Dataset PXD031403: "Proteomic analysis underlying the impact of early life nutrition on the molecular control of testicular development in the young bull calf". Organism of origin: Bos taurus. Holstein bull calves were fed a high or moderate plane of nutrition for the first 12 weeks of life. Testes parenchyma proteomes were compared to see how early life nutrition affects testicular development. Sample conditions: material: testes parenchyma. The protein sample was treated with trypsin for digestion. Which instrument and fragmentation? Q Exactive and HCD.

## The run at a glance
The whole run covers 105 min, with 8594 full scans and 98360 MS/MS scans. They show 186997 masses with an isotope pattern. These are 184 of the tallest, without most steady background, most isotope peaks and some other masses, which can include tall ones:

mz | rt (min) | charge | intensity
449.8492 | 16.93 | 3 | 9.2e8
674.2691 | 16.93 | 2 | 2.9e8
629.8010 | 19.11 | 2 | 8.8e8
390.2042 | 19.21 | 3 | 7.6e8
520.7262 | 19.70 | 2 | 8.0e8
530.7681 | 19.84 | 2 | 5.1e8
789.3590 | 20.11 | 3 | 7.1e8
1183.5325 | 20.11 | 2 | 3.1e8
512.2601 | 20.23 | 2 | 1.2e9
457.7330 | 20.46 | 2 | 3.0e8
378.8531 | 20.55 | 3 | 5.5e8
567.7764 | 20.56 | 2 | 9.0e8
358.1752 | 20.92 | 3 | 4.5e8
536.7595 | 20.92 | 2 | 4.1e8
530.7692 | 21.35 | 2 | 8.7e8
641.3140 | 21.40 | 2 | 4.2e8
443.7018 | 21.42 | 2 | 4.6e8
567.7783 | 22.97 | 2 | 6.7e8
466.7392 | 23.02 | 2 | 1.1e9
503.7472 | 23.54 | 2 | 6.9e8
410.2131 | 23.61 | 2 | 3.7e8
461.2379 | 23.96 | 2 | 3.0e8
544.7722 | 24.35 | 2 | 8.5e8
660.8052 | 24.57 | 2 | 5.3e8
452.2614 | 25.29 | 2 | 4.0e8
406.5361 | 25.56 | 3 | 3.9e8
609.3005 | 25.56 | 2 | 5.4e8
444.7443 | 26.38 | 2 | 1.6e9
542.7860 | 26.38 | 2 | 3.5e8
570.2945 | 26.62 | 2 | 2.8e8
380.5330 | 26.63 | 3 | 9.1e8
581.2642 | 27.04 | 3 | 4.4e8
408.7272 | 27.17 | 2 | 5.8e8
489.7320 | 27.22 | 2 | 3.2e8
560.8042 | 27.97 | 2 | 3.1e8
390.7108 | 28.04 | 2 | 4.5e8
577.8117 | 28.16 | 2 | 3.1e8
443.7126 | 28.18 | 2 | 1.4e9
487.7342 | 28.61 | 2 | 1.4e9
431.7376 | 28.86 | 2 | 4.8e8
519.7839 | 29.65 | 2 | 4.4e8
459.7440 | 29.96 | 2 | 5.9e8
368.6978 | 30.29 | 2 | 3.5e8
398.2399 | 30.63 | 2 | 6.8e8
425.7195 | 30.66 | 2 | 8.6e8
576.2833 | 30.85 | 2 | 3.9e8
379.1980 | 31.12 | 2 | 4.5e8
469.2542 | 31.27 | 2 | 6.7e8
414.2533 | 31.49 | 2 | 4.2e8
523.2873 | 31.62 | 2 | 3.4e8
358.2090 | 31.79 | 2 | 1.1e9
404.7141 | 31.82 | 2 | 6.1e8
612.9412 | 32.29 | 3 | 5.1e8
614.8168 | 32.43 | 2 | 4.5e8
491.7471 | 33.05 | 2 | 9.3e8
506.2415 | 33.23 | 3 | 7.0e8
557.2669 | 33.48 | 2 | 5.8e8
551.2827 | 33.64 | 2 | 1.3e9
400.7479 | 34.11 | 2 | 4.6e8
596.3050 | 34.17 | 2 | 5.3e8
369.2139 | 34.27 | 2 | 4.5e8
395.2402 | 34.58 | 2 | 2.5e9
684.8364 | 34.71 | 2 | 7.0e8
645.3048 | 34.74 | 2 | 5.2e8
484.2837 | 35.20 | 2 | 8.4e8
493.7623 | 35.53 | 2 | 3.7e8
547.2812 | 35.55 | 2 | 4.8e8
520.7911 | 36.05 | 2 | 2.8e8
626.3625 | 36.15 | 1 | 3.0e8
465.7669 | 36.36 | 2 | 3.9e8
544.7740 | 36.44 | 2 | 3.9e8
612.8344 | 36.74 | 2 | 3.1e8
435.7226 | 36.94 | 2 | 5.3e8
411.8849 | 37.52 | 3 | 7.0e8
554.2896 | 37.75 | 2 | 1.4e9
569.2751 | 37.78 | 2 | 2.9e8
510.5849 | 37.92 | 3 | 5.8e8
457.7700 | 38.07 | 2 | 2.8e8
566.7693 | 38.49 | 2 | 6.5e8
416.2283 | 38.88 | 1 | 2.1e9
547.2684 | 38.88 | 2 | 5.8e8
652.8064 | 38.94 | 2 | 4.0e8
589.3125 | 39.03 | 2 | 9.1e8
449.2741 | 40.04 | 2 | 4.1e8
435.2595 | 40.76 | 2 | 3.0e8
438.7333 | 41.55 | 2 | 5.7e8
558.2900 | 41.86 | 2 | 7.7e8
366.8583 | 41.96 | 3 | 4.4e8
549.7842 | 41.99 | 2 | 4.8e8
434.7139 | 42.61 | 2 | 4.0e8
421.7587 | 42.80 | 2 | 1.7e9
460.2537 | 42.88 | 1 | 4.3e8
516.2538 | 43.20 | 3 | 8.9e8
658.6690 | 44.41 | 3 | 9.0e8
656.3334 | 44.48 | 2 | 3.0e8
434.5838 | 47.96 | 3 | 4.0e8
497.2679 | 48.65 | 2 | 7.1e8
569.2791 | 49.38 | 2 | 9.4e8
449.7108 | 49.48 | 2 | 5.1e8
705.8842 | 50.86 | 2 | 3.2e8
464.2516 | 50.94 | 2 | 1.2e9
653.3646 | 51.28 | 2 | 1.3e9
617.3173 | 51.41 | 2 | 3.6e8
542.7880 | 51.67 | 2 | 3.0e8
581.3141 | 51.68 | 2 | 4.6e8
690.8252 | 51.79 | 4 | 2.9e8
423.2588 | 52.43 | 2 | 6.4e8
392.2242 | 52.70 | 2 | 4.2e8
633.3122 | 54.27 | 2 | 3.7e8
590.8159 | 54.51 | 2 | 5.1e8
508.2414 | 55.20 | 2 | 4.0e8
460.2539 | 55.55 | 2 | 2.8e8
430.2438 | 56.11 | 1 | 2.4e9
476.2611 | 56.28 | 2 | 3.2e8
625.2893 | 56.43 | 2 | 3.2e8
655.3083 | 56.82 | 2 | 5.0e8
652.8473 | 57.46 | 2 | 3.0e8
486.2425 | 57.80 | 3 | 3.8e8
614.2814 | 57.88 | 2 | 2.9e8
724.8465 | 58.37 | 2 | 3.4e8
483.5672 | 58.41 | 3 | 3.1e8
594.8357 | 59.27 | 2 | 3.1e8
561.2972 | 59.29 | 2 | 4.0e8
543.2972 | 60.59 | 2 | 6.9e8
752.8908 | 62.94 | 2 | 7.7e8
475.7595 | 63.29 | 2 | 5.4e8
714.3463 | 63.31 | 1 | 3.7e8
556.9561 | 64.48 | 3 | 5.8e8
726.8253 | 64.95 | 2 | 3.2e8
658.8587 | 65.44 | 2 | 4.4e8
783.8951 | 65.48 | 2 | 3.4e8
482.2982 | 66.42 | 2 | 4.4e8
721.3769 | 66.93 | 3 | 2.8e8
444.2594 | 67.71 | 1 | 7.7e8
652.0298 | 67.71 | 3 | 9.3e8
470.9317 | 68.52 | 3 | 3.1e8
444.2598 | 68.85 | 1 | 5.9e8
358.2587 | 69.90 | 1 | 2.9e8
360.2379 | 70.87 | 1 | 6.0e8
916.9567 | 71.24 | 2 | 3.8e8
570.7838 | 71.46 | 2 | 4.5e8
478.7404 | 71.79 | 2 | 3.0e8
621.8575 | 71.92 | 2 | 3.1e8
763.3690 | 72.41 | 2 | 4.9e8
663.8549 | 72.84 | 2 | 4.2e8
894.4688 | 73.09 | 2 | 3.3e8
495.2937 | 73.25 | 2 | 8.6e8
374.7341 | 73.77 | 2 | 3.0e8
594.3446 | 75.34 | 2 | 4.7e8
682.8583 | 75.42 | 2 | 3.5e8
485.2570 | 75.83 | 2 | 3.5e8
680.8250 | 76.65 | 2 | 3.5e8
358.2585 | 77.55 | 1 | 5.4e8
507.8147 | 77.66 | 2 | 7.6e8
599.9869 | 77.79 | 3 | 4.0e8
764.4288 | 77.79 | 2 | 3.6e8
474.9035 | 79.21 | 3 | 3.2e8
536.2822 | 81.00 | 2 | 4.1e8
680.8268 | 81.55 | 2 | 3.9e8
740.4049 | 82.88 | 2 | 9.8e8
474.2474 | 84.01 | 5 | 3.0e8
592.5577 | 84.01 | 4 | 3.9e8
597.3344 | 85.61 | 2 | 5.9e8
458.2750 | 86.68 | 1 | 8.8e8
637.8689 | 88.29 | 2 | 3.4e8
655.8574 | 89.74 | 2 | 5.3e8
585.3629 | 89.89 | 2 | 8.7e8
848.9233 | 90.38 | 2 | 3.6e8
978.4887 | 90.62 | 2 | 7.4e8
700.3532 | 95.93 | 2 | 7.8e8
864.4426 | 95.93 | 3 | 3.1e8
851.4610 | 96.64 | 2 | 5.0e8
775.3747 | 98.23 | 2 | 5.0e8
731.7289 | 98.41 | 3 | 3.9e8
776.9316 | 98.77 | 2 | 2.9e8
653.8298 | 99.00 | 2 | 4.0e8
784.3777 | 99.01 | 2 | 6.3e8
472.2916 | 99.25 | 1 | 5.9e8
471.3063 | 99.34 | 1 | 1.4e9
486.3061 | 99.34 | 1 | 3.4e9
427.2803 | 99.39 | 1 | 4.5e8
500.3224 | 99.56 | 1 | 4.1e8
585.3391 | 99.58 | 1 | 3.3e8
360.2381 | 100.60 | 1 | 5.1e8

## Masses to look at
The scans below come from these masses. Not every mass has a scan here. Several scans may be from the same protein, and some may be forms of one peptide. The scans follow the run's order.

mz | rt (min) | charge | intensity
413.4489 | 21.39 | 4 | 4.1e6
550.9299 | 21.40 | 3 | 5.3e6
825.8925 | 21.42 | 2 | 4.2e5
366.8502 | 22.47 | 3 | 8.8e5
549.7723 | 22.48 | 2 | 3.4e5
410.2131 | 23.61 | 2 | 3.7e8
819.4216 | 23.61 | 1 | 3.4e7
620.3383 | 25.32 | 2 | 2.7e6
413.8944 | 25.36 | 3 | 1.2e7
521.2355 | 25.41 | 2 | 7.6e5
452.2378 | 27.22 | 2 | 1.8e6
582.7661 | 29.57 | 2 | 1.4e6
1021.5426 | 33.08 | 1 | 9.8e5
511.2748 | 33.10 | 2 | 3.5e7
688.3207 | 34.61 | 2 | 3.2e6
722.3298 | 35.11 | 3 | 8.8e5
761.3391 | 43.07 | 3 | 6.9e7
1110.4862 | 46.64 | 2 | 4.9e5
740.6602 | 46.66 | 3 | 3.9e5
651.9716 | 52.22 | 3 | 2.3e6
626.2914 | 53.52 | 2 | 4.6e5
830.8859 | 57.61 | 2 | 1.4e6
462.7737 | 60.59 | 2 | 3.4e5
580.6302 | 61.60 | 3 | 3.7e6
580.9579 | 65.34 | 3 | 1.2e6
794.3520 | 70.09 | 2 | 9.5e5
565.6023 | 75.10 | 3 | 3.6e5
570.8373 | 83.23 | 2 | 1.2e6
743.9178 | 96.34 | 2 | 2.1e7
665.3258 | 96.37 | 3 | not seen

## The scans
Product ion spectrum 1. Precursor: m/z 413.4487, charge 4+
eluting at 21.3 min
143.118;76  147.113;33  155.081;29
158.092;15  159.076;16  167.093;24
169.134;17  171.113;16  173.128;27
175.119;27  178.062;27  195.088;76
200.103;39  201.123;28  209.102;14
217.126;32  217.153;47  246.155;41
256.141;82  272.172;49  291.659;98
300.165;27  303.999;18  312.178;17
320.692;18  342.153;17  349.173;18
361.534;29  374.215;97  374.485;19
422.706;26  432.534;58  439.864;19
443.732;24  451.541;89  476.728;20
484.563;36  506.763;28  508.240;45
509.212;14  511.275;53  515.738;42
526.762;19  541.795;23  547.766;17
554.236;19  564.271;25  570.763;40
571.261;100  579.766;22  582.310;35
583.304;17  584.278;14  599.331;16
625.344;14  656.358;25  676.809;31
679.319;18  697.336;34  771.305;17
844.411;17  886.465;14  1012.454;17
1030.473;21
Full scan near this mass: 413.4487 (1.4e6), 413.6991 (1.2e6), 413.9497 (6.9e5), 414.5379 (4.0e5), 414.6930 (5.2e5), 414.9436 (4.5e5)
Call: GAAVGHQGEFDAHQAR 0.99
Identified fragments: 143.118 AV-CO internal, 158.092 y1-NH3, 167.093 GH-CO internal, 171.113 AV internal, 175.119 y1, 195.088 GH internal, 200.103 b3, 209.102 AH internal, 246.155 y2, 256.141 y4²⁺, 291.659 y5²⁺, 349.173 y6²⁺, 374.215 y3, 422.706 y7²⁺, 432.534 y11³⁺, 451.541 y12³⁺, 484.563 y13³⁺, 508.240 y14³⁺, 511.275 y4, 515.738 y9²⁺, 570.763 b12²⁺, 571.261 y10-NH3²⁺, 579.766 y10²⁺, 582.310 y5, 676.809 y12²⁺, 697.336 y6, 844.411 y7, 1012.454 y9-H2O, 1030.473 y9

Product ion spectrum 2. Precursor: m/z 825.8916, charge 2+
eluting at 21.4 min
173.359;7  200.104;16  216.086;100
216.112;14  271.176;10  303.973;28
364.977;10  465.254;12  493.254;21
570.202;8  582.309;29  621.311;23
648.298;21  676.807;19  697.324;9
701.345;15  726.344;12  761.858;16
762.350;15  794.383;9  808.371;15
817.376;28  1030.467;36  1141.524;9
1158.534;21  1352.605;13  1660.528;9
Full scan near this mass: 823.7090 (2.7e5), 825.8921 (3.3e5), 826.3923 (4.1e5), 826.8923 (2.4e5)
The same neutral mass as scan 1, in a different charge state and at about the same time. Recurring here: that scan's b3, y5, y6, y9 and y12²⁺.
Call: GAAVGHQGEFDAHQAR 0.99
Identified fragments: 200.104 b3, 465.254 a6, 493.254 b6, 582.309 y5, 621.311 b7, 648.298 y11²⁺, 676.807 y12²⁺, 697.324 y6, 726.344 y13²⁺, 761.858 y14²⁺, 817.376 p-NH3²⁺, 1030.467 y9, 1158.534 y10, 1352.605 y12

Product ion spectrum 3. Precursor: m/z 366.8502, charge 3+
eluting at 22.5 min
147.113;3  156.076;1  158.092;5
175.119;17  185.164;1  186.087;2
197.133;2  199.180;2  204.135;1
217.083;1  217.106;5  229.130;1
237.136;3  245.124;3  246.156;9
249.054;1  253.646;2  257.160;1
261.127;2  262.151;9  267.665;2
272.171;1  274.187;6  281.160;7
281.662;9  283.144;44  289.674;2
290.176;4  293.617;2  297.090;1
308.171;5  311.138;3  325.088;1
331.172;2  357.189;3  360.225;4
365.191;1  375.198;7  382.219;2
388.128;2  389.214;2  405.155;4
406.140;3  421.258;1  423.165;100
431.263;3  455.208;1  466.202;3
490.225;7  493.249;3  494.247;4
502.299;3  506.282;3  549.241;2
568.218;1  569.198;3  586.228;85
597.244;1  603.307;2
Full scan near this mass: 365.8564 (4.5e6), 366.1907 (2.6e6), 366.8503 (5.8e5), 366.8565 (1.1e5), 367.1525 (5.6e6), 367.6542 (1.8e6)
Call: DNHVMAAGGVK 0.90
Identified fragments: 147.113 y1, 360.225 y4, 431.263 y5, 466.202 b4, 502.299 y6, 597.244 b5
Probable co-eluting peptide: GLHGQLDEAR [z=3] - 175.119 y1, 246.156 y2, 308.171 b3, 365.191 b4, 375.198 y3, 490.225 y4, 493.249 b5, 603.307 y5

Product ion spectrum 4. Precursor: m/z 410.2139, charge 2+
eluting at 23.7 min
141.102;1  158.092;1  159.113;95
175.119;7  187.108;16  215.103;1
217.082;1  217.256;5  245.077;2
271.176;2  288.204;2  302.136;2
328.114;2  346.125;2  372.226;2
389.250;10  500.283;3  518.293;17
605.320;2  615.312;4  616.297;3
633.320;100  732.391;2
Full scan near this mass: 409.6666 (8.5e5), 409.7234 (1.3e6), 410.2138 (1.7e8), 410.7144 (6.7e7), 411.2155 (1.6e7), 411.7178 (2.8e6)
Call: SVDETLR 0.98
Identified fragments: 158.092 y1-NH3, 159.113 a2, 175.119 y1, 187.108 b2, 215.103 VD internal, 217.082 DE-CO internal, 245.077 DE internal, 271.176 y2-NH3, 288.204 y2, 302.136 b3, 328.114 DET-H2O internal, 346.125 DET internal, 372.226 y3-NH3, 389.250 y3, 500.283 y4-H2O, 518.293 y4, 615.312 y5-H2O, 616.297 y5-NH3, 633.320 y5, 732.391 y6

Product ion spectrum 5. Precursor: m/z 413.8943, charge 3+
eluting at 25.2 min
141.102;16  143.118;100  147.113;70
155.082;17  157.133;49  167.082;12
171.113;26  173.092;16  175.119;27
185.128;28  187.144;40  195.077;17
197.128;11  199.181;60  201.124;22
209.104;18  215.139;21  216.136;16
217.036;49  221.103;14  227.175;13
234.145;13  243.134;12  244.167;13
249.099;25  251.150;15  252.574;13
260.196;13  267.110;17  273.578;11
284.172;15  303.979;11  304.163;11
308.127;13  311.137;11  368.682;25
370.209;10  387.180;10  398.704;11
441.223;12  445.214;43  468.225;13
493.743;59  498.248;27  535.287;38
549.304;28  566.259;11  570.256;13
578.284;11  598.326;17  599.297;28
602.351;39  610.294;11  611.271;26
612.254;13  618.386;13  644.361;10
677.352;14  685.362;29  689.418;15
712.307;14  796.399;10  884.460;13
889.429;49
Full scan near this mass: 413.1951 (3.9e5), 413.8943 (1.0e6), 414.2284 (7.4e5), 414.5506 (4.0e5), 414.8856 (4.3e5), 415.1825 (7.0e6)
Call: LIEAQSNSLHK 0.99
Identified fragments: 147.113 y1, 199.181 a2, 227.175 b2, 284.172 y2, 398.704 y7-NH3²⁺, 498.248 y9-H2O²⁺, 598.326 y5, 685.362 y6, 796.399 y7-NH3, 884.460 y8

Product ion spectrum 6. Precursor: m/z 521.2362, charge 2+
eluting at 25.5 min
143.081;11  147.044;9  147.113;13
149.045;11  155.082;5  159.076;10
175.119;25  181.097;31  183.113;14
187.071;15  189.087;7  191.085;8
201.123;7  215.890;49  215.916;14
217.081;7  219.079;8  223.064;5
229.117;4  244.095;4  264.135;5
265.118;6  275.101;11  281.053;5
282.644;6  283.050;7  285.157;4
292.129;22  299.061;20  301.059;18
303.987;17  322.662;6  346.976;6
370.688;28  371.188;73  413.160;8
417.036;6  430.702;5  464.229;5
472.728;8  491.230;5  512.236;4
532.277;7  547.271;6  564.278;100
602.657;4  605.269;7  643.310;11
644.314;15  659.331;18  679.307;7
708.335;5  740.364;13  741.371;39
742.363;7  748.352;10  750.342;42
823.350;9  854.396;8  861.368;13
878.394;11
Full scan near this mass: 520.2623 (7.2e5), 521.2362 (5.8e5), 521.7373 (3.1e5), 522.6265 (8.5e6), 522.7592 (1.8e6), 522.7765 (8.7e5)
Call: YQADPYER 0.99
Identified fragments: 175.119 y1, 264.135 a2, 275.101 b2-NH3, 282.644 y4²⁺, 292.129 b2, 430.702 y7-H2O²⁺, 512.236 p-H2O²⁺, 564.278 y4, 679.307 y5, 750.342 y6, 861.368 y7-NH3, 878.394 y7

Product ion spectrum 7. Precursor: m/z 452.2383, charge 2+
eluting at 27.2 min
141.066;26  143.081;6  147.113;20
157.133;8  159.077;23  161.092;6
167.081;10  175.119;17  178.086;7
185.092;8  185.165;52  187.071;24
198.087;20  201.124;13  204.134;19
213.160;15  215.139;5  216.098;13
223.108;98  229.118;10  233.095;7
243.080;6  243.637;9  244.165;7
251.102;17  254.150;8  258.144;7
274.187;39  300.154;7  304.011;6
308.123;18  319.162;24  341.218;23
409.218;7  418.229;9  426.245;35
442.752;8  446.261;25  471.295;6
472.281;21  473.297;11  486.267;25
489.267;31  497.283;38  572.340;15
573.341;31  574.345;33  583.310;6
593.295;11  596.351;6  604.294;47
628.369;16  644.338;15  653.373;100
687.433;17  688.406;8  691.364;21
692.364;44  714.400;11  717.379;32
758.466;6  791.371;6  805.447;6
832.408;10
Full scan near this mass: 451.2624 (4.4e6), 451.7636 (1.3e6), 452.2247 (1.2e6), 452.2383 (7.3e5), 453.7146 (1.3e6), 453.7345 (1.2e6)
Call: SYGVAPGPR 0.99
Identified fragments: 175.119 y1, 223.108 a2, 251.102 b2, 308.123 b3, 409.218 y4-NH3, 426.245 y4, 497.283 y5, 596.351 y6, 653.373 y7
Probable co-eluting peptide: ADLDAVDGK [z=2] - 147.113 y1, 187.071 b2, 204.134 y2, 300.154 b3, 319.162 y3, 418.229 y4, 489.267 y5, 604.294 y6, 717.379 y7, 832.408 y8

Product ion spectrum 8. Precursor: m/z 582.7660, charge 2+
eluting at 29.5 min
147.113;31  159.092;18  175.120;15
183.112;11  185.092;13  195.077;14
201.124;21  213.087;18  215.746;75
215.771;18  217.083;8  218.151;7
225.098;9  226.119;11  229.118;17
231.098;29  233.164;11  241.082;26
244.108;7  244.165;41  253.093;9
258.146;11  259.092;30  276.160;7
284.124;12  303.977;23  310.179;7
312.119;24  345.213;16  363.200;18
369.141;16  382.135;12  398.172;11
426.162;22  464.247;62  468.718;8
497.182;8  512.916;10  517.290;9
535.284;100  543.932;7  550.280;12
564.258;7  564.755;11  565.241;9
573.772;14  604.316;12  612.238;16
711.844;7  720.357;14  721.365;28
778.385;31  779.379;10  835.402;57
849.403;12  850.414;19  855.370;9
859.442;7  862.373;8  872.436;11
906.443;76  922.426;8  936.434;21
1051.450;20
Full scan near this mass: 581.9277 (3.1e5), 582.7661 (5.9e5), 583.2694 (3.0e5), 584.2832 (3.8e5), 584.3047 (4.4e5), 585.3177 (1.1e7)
Call: EEAGGWATSTR 0.99
Identified fragments: 159.092 imm W, 175.120 y1, 231.098 a2, 241.082 b2-H2O, 244.108 GW internal, 259.092 b2, 312.119 b3-H2O, 363.200 y3, 369.141 b4-H2O, 426.162 b5-H2O, 464.247 y4, 535.284 y5, 612.238 b6-H2O, 721.365 y6, 778.385 y7, 835.402 y8, 906.443 y9

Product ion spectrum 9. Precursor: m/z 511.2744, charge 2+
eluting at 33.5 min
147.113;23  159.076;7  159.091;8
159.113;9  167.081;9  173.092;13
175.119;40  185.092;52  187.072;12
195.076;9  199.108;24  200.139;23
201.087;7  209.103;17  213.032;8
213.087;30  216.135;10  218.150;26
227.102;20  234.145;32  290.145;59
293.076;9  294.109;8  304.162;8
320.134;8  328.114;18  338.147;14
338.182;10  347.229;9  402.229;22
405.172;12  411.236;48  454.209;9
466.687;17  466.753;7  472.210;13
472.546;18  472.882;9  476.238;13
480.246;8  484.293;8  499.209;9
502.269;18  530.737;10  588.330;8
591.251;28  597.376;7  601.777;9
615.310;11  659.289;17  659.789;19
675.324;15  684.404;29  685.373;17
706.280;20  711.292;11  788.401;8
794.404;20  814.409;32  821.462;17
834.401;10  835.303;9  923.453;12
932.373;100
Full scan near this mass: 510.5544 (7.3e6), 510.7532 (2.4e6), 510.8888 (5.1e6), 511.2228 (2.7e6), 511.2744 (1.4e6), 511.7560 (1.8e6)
Call: AEHSLHLSK 0.99
Identified fragments: 147.113 y1, 173.092 a2, 201.087 b2, 216.135 y2-H2O, 234.145 y2, 320.134 b3-H2O, 338.147 b3, 338.182 HSL internal, 347.229 y3, 402.229 y7-H2O²⁺, 411.236 y7²⁺, 466.753 y8-H2O²⁺, 484.293 y4, 502.269 p-H2O²⁺, 597.376 y5, 675.324 b6, 684.404 y6, 788.401 b7, 821.462 y7

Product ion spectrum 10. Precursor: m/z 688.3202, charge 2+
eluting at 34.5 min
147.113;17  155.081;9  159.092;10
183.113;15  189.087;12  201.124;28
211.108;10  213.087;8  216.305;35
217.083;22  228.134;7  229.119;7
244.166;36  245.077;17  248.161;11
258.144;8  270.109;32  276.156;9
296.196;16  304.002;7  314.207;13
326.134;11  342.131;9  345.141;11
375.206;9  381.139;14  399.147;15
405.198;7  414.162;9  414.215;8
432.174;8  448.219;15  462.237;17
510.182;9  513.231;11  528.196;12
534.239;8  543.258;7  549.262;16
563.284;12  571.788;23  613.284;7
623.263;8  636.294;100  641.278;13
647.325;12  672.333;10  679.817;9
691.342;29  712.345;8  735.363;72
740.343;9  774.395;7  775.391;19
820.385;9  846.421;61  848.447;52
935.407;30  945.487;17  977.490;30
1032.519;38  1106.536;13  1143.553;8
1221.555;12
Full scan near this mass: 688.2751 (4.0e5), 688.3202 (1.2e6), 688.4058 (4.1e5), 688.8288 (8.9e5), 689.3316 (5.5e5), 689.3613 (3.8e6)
Call: GPDEELVSTGSER 0.99
Identified fragments: 155.081 b2, 270.109 b3, 342.131 PDE internal, 381.139 b4-H2O, 399.147 b4, 448.219 y4, 510.182 b5-H2O, 528.196 b5, 549.262 y5, 613.284 a6, 623.263 b6-H2O, 636.294 y6, 641.278 b6, 735.363 y7, 740.343 b7, 848.447 y8, 977.490 y9, 1106.536 y10, 1221.555 y11

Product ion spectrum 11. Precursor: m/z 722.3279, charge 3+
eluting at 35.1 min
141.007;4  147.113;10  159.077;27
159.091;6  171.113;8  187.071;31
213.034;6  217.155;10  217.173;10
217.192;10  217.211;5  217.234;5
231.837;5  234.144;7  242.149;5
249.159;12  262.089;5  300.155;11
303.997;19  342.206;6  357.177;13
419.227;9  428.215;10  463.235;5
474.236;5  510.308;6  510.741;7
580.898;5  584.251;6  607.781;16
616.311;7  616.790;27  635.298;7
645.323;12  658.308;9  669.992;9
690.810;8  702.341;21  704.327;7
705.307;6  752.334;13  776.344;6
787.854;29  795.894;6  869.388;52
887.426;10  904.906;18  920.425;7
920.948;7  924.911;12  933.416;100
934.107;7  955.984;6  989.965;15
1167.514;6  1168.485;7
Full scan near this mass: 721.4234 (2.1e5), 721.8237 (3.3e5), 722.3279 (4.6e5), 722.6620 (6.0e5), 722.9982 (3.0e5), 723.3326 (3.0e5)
Call: DALGAYASRDEEGQGPESGQK 0.99
Identified fragments: 147.113 y1, 159.077 a2, 171.113 LG internal, 187.071 b2, 242.149 ALG internal, 300.155 b3, 357.177 b4, 419.227 y4, 428.215 b5, 510.741 b10²⁺, 645.323 y6, 702.341 y7, 752.334 y14²⁺, 787.854 y15²⁺, 869.388 y16²⁺, 887.426 y9, 904.906 y17²⁺, 924.911 y18-NH3²⁺, 933.416 y18²⁺, 989.965 y19²⁺

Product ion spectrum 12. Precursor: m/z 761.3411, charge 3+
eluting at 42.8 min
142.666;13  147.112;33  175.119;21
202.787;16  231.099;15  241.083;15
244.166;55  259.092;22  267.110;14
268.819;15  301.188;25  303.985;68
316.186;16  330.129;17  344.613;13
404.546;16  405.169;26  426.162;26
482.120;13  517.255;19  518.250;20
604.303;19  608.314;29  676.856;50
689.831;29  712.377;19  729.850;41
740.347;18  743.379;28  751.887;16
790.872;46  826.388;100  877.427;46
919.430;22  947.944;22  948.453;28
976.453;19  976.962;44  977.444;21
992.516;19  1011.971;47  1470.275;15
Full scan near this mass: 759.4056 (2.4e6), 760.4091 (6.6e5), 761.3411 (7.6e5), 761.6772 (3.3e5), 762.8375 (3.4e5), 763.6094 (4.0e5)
Call: EEAGGWATSTREEPGDGAAYAR via the M+1 peak 0.90
Identified fragments: 175.119 y1, 231.099 a2, 241.083 b2-H2O, 259.092 b2, 330.129 b3, 426.162 b5-H2O, 608.314 y6, 740.347 y14²⁺, 790.872 y15²⁺, 826.388 y16²⁺, 877.427 y9, 919.430 y17²⁺, 947.944 y18²⁺, 948.453 y18²⁺ M+1, 976.453 y19²⁺, 976.962 y19²⁺ M+1, 1011.971 y20²⁺

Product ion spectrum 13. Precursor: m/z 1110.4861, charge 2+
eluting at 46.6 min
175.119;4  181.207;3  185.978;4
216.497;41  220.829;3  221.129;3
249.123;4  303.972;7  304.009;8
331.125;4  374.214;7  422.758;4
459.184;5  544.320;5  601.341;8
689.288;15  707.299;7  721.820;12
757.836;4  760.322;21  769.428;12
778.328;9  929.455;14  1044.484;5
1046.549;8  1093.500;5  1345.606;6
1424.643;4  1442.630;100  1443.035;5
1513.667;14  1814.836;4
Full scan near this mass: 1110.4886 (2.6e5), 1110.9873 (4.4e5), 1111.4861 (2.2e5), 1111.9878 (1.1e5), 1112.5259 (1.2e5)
Call: TFASGDGAAPGDEDC(+57.02)PAGGLAQR 0.99
Identified fragments: 175.119 y1, 221.129 a2, 249.123 b2, 331.125 ASGD internal, 374.214 y3, 544.320 y5, 601.341 y6, 689.288 b8-H2O, 707.299 b8, 721.820 y14²⁺, 760.322 b9-H2O, 769.428 y8, 778.328 b9, 929.455 y9, 1044.484 y10, 1442.630 y14, 1513.667 y15

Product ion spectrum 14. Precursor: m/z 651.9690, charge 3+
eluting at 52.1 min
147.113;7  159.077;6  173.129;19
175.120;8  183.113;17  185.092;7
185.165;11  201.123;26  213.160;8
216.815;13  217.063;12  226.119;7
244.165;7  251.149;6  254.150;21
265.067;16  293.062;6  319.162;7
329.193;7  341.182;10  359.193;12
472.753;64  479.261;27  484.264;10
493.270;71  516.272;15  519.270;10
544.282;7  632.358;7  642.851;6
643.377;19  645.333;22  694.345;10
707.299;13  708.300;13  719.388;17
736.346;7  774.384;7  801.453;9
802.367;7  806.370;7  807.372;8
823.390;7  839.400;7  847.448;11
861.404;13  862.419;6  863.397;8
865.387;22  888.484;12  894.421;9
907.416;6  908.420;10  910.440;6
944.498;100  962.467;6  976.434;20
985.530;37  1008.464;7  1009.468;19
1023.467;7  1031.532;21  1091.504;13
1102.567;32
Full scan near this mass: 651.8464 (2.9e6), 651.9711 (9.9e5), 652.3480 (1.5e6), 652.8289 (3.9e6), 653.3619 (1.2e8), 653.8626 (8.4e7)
Call: HLEVPC(+57.02)ELDSETSQGPR 0.99
Identified fragments: 175.120 y1, 251.149 b2, 329.193 y3, 479.261 b4, 544.282 y5, 645.333 y6, 736.346 b6, 774.384 y7, 861.404 y8, 865.387 b7, 976.434 y9
Probable co-eluting peptide: VTASPQSLC(+57.02)ALR [z=2] - 201.123 b2, 359.193 b4, 519.270 y4, 632.358 y5, 719.388 y6, 847.448 y7, 944.498 y8, 1031.532 y9, 1102.567 y10

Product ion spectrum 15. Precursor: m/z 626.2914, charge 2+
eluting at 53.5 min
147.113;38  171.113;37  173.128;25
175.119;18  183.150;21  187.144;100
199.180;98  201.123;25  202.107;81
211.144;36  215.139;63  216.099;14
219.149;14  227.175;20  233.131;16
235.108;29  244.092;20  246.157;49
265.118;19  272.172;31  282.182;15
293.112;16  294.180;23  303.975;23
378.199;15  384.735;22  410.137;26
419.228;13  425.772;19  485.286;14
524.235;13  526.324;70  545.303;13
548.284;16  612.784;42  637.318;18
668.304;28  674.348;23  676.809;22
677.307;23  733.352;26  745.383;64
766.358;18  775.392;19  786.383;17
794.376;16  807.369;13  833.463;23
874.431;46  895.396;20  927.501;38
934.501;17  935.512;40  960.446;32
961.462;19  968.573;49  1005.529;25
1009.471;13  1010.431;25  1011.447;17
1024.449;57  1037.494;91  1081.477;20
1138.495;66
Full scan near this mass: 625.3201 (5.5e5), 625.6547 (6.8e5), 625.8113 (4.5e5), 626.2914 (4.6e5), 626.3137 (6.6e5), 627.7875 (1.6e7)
Call: IGADEEIDDFK 0.90
Identified fragments: 147.113 y1, 171.113 b2, 294.180 y2, 524.235 y4, 637.318 y5, 766.358 y6, 895.396 y7, 1010.431 y8, 1081.477 y9, 1138.495 y10
Probable co-eluting peptide: TLYEAELADAR [z=2] - 175.119 y1, 215.139 b2, 246.157 y2, 378.199 b3, 545.303 y5, 674.348 y6, 745.383 y7, 874.431 y8, 1037.494 y9

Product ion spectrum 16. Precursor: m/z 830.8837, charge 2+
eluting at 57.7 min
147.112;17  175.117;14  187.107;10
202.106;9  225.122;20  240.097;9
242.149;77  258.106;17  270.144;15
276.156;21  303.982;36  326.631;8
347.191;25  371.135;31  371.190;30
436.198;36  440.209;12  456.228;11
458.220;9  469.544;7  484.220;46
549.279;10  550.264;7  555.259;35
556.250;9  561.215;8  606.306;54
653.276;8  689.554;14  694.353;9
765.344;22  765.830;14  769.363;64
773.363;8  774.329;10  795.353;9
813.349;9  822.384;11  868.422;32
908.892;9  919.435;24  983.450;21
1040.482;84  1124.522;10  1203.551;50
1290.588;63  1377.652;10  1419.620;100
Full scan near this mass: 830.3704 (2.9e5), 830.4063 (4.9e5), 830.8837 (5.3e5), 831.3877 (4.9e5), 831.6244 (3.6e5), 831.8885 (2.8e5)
Call: IQESYGDVYGIC(+57.02)TR 0.99
Identified fragments: 175.117 y1, 225.122 b2-NH3, 240.097 QE-H2O internal, 242.149 b2, 258.106 QE internal, 371.190 b3, 436.198 y3, 440.209 b4-H2O, 458.220 b4, 549.279 y4, 606.306 y5, 765.344 y13-H2O²⁺, 765.830 y13-NH3²⁺, 769.363 y6, 774.329 y13²⁺, 822.384 p-NH3²⁺, 868.422 y7, 983.450 y8, 1040.482 y9, 1203.551 y10, 1290.588 y11, 1419.620 y12

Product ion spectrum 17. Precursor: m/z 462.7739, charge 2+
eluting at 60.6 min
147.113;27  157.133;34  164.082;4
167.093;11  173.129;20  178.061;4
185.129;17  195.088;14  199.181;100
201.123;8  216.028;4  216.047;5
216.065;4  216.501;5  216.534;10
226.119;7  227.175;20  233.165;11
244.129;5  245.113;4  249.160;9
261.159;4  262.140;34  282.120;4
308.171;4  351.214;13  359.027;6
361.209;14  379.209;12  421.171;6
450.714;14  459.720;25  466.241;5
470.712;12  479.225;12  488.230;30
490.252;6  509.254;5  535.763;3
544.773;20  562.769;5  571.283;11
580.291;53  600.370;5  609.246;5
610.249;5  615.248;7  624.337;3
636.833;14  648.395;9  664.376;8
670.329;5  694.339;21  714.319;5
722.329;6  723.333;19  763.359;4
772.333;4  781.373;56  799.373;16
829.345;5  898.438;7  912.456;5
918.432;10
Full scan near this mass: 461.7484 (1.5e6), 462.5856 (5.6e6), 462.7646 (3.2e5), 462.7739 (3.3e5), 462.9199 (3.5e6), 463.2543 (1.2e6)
Call: YLTLSSIK 0.90
Identified fragments: 147.113 y1, 249.160 a2, 648.395 y6

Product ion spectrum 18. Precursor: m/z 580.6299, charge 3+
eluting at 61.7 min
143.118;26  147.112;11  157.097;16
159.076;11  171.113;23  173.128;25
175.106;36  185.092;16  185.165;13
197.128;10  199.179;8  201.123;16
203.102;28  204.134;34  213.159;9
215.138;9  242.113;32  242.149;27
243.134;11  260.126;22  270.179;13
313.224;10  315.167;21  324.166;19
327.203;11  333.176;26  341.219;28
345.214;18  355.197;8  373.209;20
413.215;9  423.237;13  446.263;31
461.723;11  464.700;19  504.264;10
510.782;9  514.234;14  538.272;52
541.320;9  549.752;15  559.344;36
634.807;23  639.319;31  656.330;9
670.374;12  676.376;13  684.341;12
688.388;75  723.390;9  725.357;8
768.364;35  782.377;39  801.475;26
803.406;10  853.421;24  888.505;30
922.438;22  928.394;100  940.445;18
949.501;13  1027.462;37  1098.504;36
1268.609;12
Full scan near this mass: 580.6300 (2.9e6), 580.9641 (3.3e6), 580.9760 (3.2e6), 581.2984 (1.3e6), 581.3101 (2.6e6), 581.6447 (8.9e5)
Call: TTGLVGLAVC(+57.02)ETPHER 0.99
Identified fragments: 175.106 a2, 185.092 b2-H2O, 203.102 b2, 242.113 b3-H2O, 242.149 GLA internal, 260.126 b3, 270.179 GLV internal, 327.203 GLVG internal, 341.219 VGLA internal, 345.214 a4, 355.197 b4-H2O, 373.209 b4, 464.700 y7²⁺, 514.234 y8²⁺, 538.272 y4, 549.752 y9²⁺, 634.807 y11²⁺, 639.319 y5, 684.341 y12²⁺, 768.364 y6, 928.394 y7, 1027.462 y8, 1098.504 y9, 1268.609 y11
Probable co-eluting peptide: VSHVSTGGGASLELLEGK [z=3] - 147.112 y1, 204.134 y2, 324.166 b3, 333.176 y3, 423.237 b4, 446.263 y4, 559.344 y5, 688.388 y6, 725.357 b8, 782.377 b9, 801.475 y7, 853.421 b10, 888.505 y8, 940.445 b11

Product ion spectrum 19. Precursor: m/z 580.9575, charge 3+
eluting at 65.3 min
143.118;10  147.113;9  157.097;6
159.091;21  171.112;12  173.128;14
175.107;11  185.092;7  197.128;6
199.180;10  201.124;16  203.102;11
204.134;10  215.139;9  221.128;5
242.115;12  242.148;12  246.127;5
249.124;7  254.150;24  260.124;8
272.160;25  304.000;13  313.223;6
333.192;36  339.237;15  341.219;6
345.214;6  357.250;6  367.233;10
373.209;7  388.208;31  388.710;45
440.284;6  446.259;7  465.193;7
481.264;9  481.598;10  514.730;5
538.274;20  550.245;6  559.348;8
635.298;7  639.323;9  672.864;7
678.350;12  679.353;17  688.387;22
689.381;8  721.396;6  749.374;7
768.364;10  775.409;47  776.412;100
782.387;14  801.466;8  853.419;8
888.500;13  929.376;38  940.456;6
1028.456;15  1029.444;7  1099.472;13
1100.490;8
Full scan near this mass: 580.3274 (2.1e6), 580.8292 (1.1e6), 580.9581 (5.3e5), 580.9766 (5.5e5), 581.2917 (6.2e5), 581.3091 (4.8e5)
Call: no peptide assigned

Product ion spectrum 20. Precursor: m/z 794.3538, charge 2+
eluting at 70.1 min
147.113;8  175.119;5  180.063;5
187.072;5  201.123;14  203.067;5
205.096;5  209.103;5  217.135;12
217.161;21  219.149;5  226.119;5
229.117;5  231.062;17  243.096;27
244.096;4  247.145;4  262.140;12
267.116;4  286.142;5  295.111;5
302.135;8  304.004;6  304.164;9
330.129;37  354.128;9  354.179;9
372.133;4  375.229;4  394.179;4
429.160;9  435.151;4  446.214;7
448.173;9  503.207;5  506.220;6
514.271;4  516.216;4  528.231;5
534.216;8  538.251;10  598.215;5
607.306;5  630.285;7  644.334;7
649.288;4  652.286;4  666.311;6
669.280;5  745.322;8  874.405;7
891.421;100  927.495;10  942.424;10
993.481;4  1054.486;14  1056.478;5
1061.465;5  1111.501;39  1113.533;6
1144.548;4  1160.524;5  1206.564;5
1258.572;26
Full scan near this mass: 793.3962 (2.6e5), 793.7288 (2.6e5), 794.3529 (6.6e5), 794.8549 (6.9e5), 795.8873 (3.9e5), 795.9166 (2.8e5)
Call: DDVFGYPQQFEDK 0.99
Identified fragments: 147.113 y1, 203.067 a2, 205.096 FG internal, 219.149 VF-CO internal, 226.119 PQ internal, 231.062 b2, 247.145 VF internal, 262.140 y2, 302.135 a3, 304.164 VFG internal, 330.129 b3, 354.179 PQQ internal, 446.214 y7²⁺, 534.216 b5, 538.251 y4, 630.285 PQQFE internal, 649.288 y5-NH3, 666.311 y5, 891.421 y7, 1054.486 y8, 1111.501 y9, 1258.572 y10

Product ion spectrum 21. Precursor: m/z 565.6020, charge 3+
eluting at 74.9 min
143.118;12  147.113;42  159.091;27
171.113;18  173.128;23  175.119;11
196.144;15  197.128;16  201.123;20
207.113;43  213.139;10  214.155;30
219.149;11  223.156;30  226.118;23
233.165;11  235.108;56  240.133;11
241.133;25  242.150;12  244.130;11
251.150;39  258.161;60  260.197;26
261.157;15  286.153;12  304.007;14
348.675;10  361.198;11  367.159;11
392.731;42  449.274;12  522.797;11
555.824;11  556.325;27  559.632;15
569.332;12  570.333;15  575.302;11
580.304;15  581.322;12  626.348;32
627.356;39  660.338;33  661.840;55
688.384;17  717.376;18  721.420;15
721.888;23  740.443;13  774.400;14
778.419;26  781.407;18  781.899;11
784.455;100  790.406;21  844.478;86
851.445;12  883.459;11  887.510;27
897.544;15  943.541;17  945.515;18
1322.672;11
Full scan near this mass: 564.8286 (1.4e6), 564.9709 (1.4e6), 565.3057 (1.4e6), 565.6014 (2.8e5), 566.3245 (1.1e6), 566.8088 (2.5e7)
Call: unassigned

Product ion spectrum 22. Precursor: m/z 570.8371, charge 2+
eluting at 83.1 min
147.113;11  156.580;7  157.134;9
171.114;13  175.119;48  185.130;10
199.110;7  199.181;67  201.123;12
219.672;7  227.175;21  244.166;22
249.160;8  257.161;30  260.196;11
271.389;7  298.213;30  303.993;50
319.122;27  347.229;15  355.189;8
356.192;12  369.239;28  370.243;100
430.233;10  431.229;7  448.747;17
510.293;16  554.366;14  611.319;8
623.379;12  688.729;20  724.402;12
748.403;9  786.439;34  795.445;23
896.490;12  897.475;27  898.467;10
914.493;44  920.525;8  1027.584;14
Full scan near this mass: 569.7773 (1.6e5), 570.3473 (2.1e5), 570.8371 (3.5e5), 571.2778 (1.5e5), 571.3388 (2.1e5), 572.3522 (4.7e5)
Call: LLQYLYSLK 0.99
Identified fragments: 147.113 y1, 199.181 a2, 227.175 b2, 260.196 y2, 347.229 y3, 448.747 y7-H2O²⁺, 510.293 y4, 623.379 y5, 786.439 y6, 896.490 y7-H2O, 897.475 y7-NH3, 914.493 y7, 1027.584 y8

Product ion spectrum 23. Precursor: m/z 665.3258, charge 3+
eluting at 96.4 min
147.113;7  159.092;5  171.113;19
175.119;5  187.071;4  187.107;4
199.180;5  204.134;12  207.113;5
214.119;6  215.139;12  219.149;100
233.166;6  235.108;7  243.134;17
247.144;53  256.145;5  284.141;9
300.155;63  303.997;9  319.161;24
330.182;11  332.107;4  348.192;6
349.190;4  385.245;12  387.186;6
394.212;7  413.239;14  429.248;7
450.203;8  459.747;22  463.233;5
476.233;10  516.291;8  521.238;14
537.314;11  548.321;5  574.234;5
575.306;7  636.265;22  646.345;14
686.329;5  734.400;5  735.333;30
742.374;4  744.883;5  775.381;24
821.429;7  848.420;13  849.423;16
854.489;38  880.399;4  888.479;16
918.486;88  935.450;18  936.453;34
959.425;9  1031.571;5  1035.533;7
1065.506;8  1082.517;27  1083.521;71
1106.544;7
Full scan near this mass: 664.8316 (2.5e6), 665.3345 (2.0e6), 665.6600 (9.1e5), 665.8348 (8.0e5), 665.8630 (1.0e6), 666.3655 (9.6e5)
Call: LESEDVSQAFLEAVAEEK 0.90
Identified fragments: 147.113 y1, 215.139 a2, 243.134 b2, 387.186 y3-H2O, 476.233 y4, 574.234 b5, 575.306 y5, 646.345 y6, 775.381 y7, 959.425 b9, 1035.533 y9

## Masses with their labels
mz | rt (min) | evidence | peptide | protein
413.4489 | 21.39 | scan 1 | GAAVGHQGEFDAHQAR | ERMP1
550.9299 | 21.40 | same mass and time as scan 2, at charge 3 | GAAVGHQGEFDAHQAR | ERMP1
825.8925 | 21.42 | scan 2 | GAAVGHQGEFDAHQAR | ERMP1
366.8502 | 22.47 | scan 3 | DNHVMAAGGVK | QPRT
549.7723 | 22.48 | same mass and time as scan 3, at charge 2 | DNHVMAAGGVK | QPRT
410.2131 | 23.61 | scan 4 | SVDETLR | PRDX4 (or a close relative)
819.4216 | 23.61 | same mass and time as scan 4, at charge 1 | SVDETLR | PRDX4 (or a close relative)
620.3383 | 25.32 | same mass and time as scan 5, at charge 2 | LIEAQSNSLHK | ERMP1
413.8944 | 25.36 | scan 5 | LIEAQSNSLHK | ERMP1
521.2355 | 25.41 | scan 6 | YQADPYER | PPIL4
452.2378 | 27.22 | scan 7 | SYGVAPGPR | TNKS1BP1
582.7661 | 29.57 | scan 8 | EEAGGWATSTR | TNKS1BP1
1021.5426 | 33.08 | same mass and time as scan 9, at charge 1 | AEHSLHLSK | PRDX4
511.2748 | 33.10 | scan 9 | AEHSLHLSK | PRDX4
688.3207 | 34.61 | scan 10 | GPDEELVSTGSER | TNKS1BP1
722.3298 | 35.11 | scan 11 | DALGAYASRDEEGQGPESGQK | TNKS1BP1
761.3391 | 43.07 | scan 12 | EEAGGWATSTREEPGDGAAYAR via the M+1 peak | TNKS1BP1
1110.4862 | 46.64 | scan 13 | TFASGDGAAPGDEDC(+57.02)PAGGLAQR | TNKS1BP1
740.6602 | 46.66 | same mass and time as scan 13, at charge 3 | TFASGDGAAPGDEDC(+57.02)PAGGLAQR | TNKS1BP1
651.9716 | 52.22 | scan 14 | HLEVPC(+57.02)ELDSETSQGPR | TNKS1BP1
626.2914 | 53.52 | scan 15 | IGADEEIDDFK | PPIL4
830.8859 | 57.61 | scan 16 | IQESYGDVYGIC(+57.02)TR | ATP2B1
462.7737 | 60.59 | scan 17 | YLTLSSIK | ARL5B
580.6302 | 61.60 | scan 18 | TTGLVGLAVC(+57.02)ETPHER | NDUFA5
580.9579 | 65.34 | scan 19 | unknown | -
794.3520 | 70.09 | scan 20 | DDVFGYPQQFEDK | USP9X
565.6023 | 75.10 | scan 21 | unknown | -
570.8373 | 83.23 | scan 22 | LLQYLYSLK | FNTB
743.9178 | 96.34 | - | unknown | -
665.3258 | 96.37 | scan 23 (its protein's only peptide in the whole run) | LESEDVSQAFLEAVAEEK | MYLK (rests on one peptide)

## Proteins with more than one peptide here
- Scans 1, 2 and 5: 2 peptides of Endoplasmic reticulum metallopeptidase 1 (ERMP1, F1MI95). These scans cover residues 102-117 and 150-160 of its 908 residues.
- Scans 4 and 9: 2 peptides of Peroxiredoxin-4 (PRDX4, Q9BGI2). These scans cover residues 73-81 and 227-233 of its 274 residues. 1 of the peptides could also come from a close relative.
- Scans 6 and 15: 2 peptides of Peptidyl-prolyl cis-trans isomerase (PPIL4, F1N6W2). These scans cover residues 202-212 and 472-479 of its 503 residues.
- Scans 7, 8, 10, 11, 12, 13 and 14: 7 peptides of Tankyrase 1 binding protein 1 (TNKS1BP1, A0A3Q1N4H7). These scans cover residues 19-31, 201-209, 396-418, 555-576, 1014-1034 and 1379-1395 of its 1774 residues.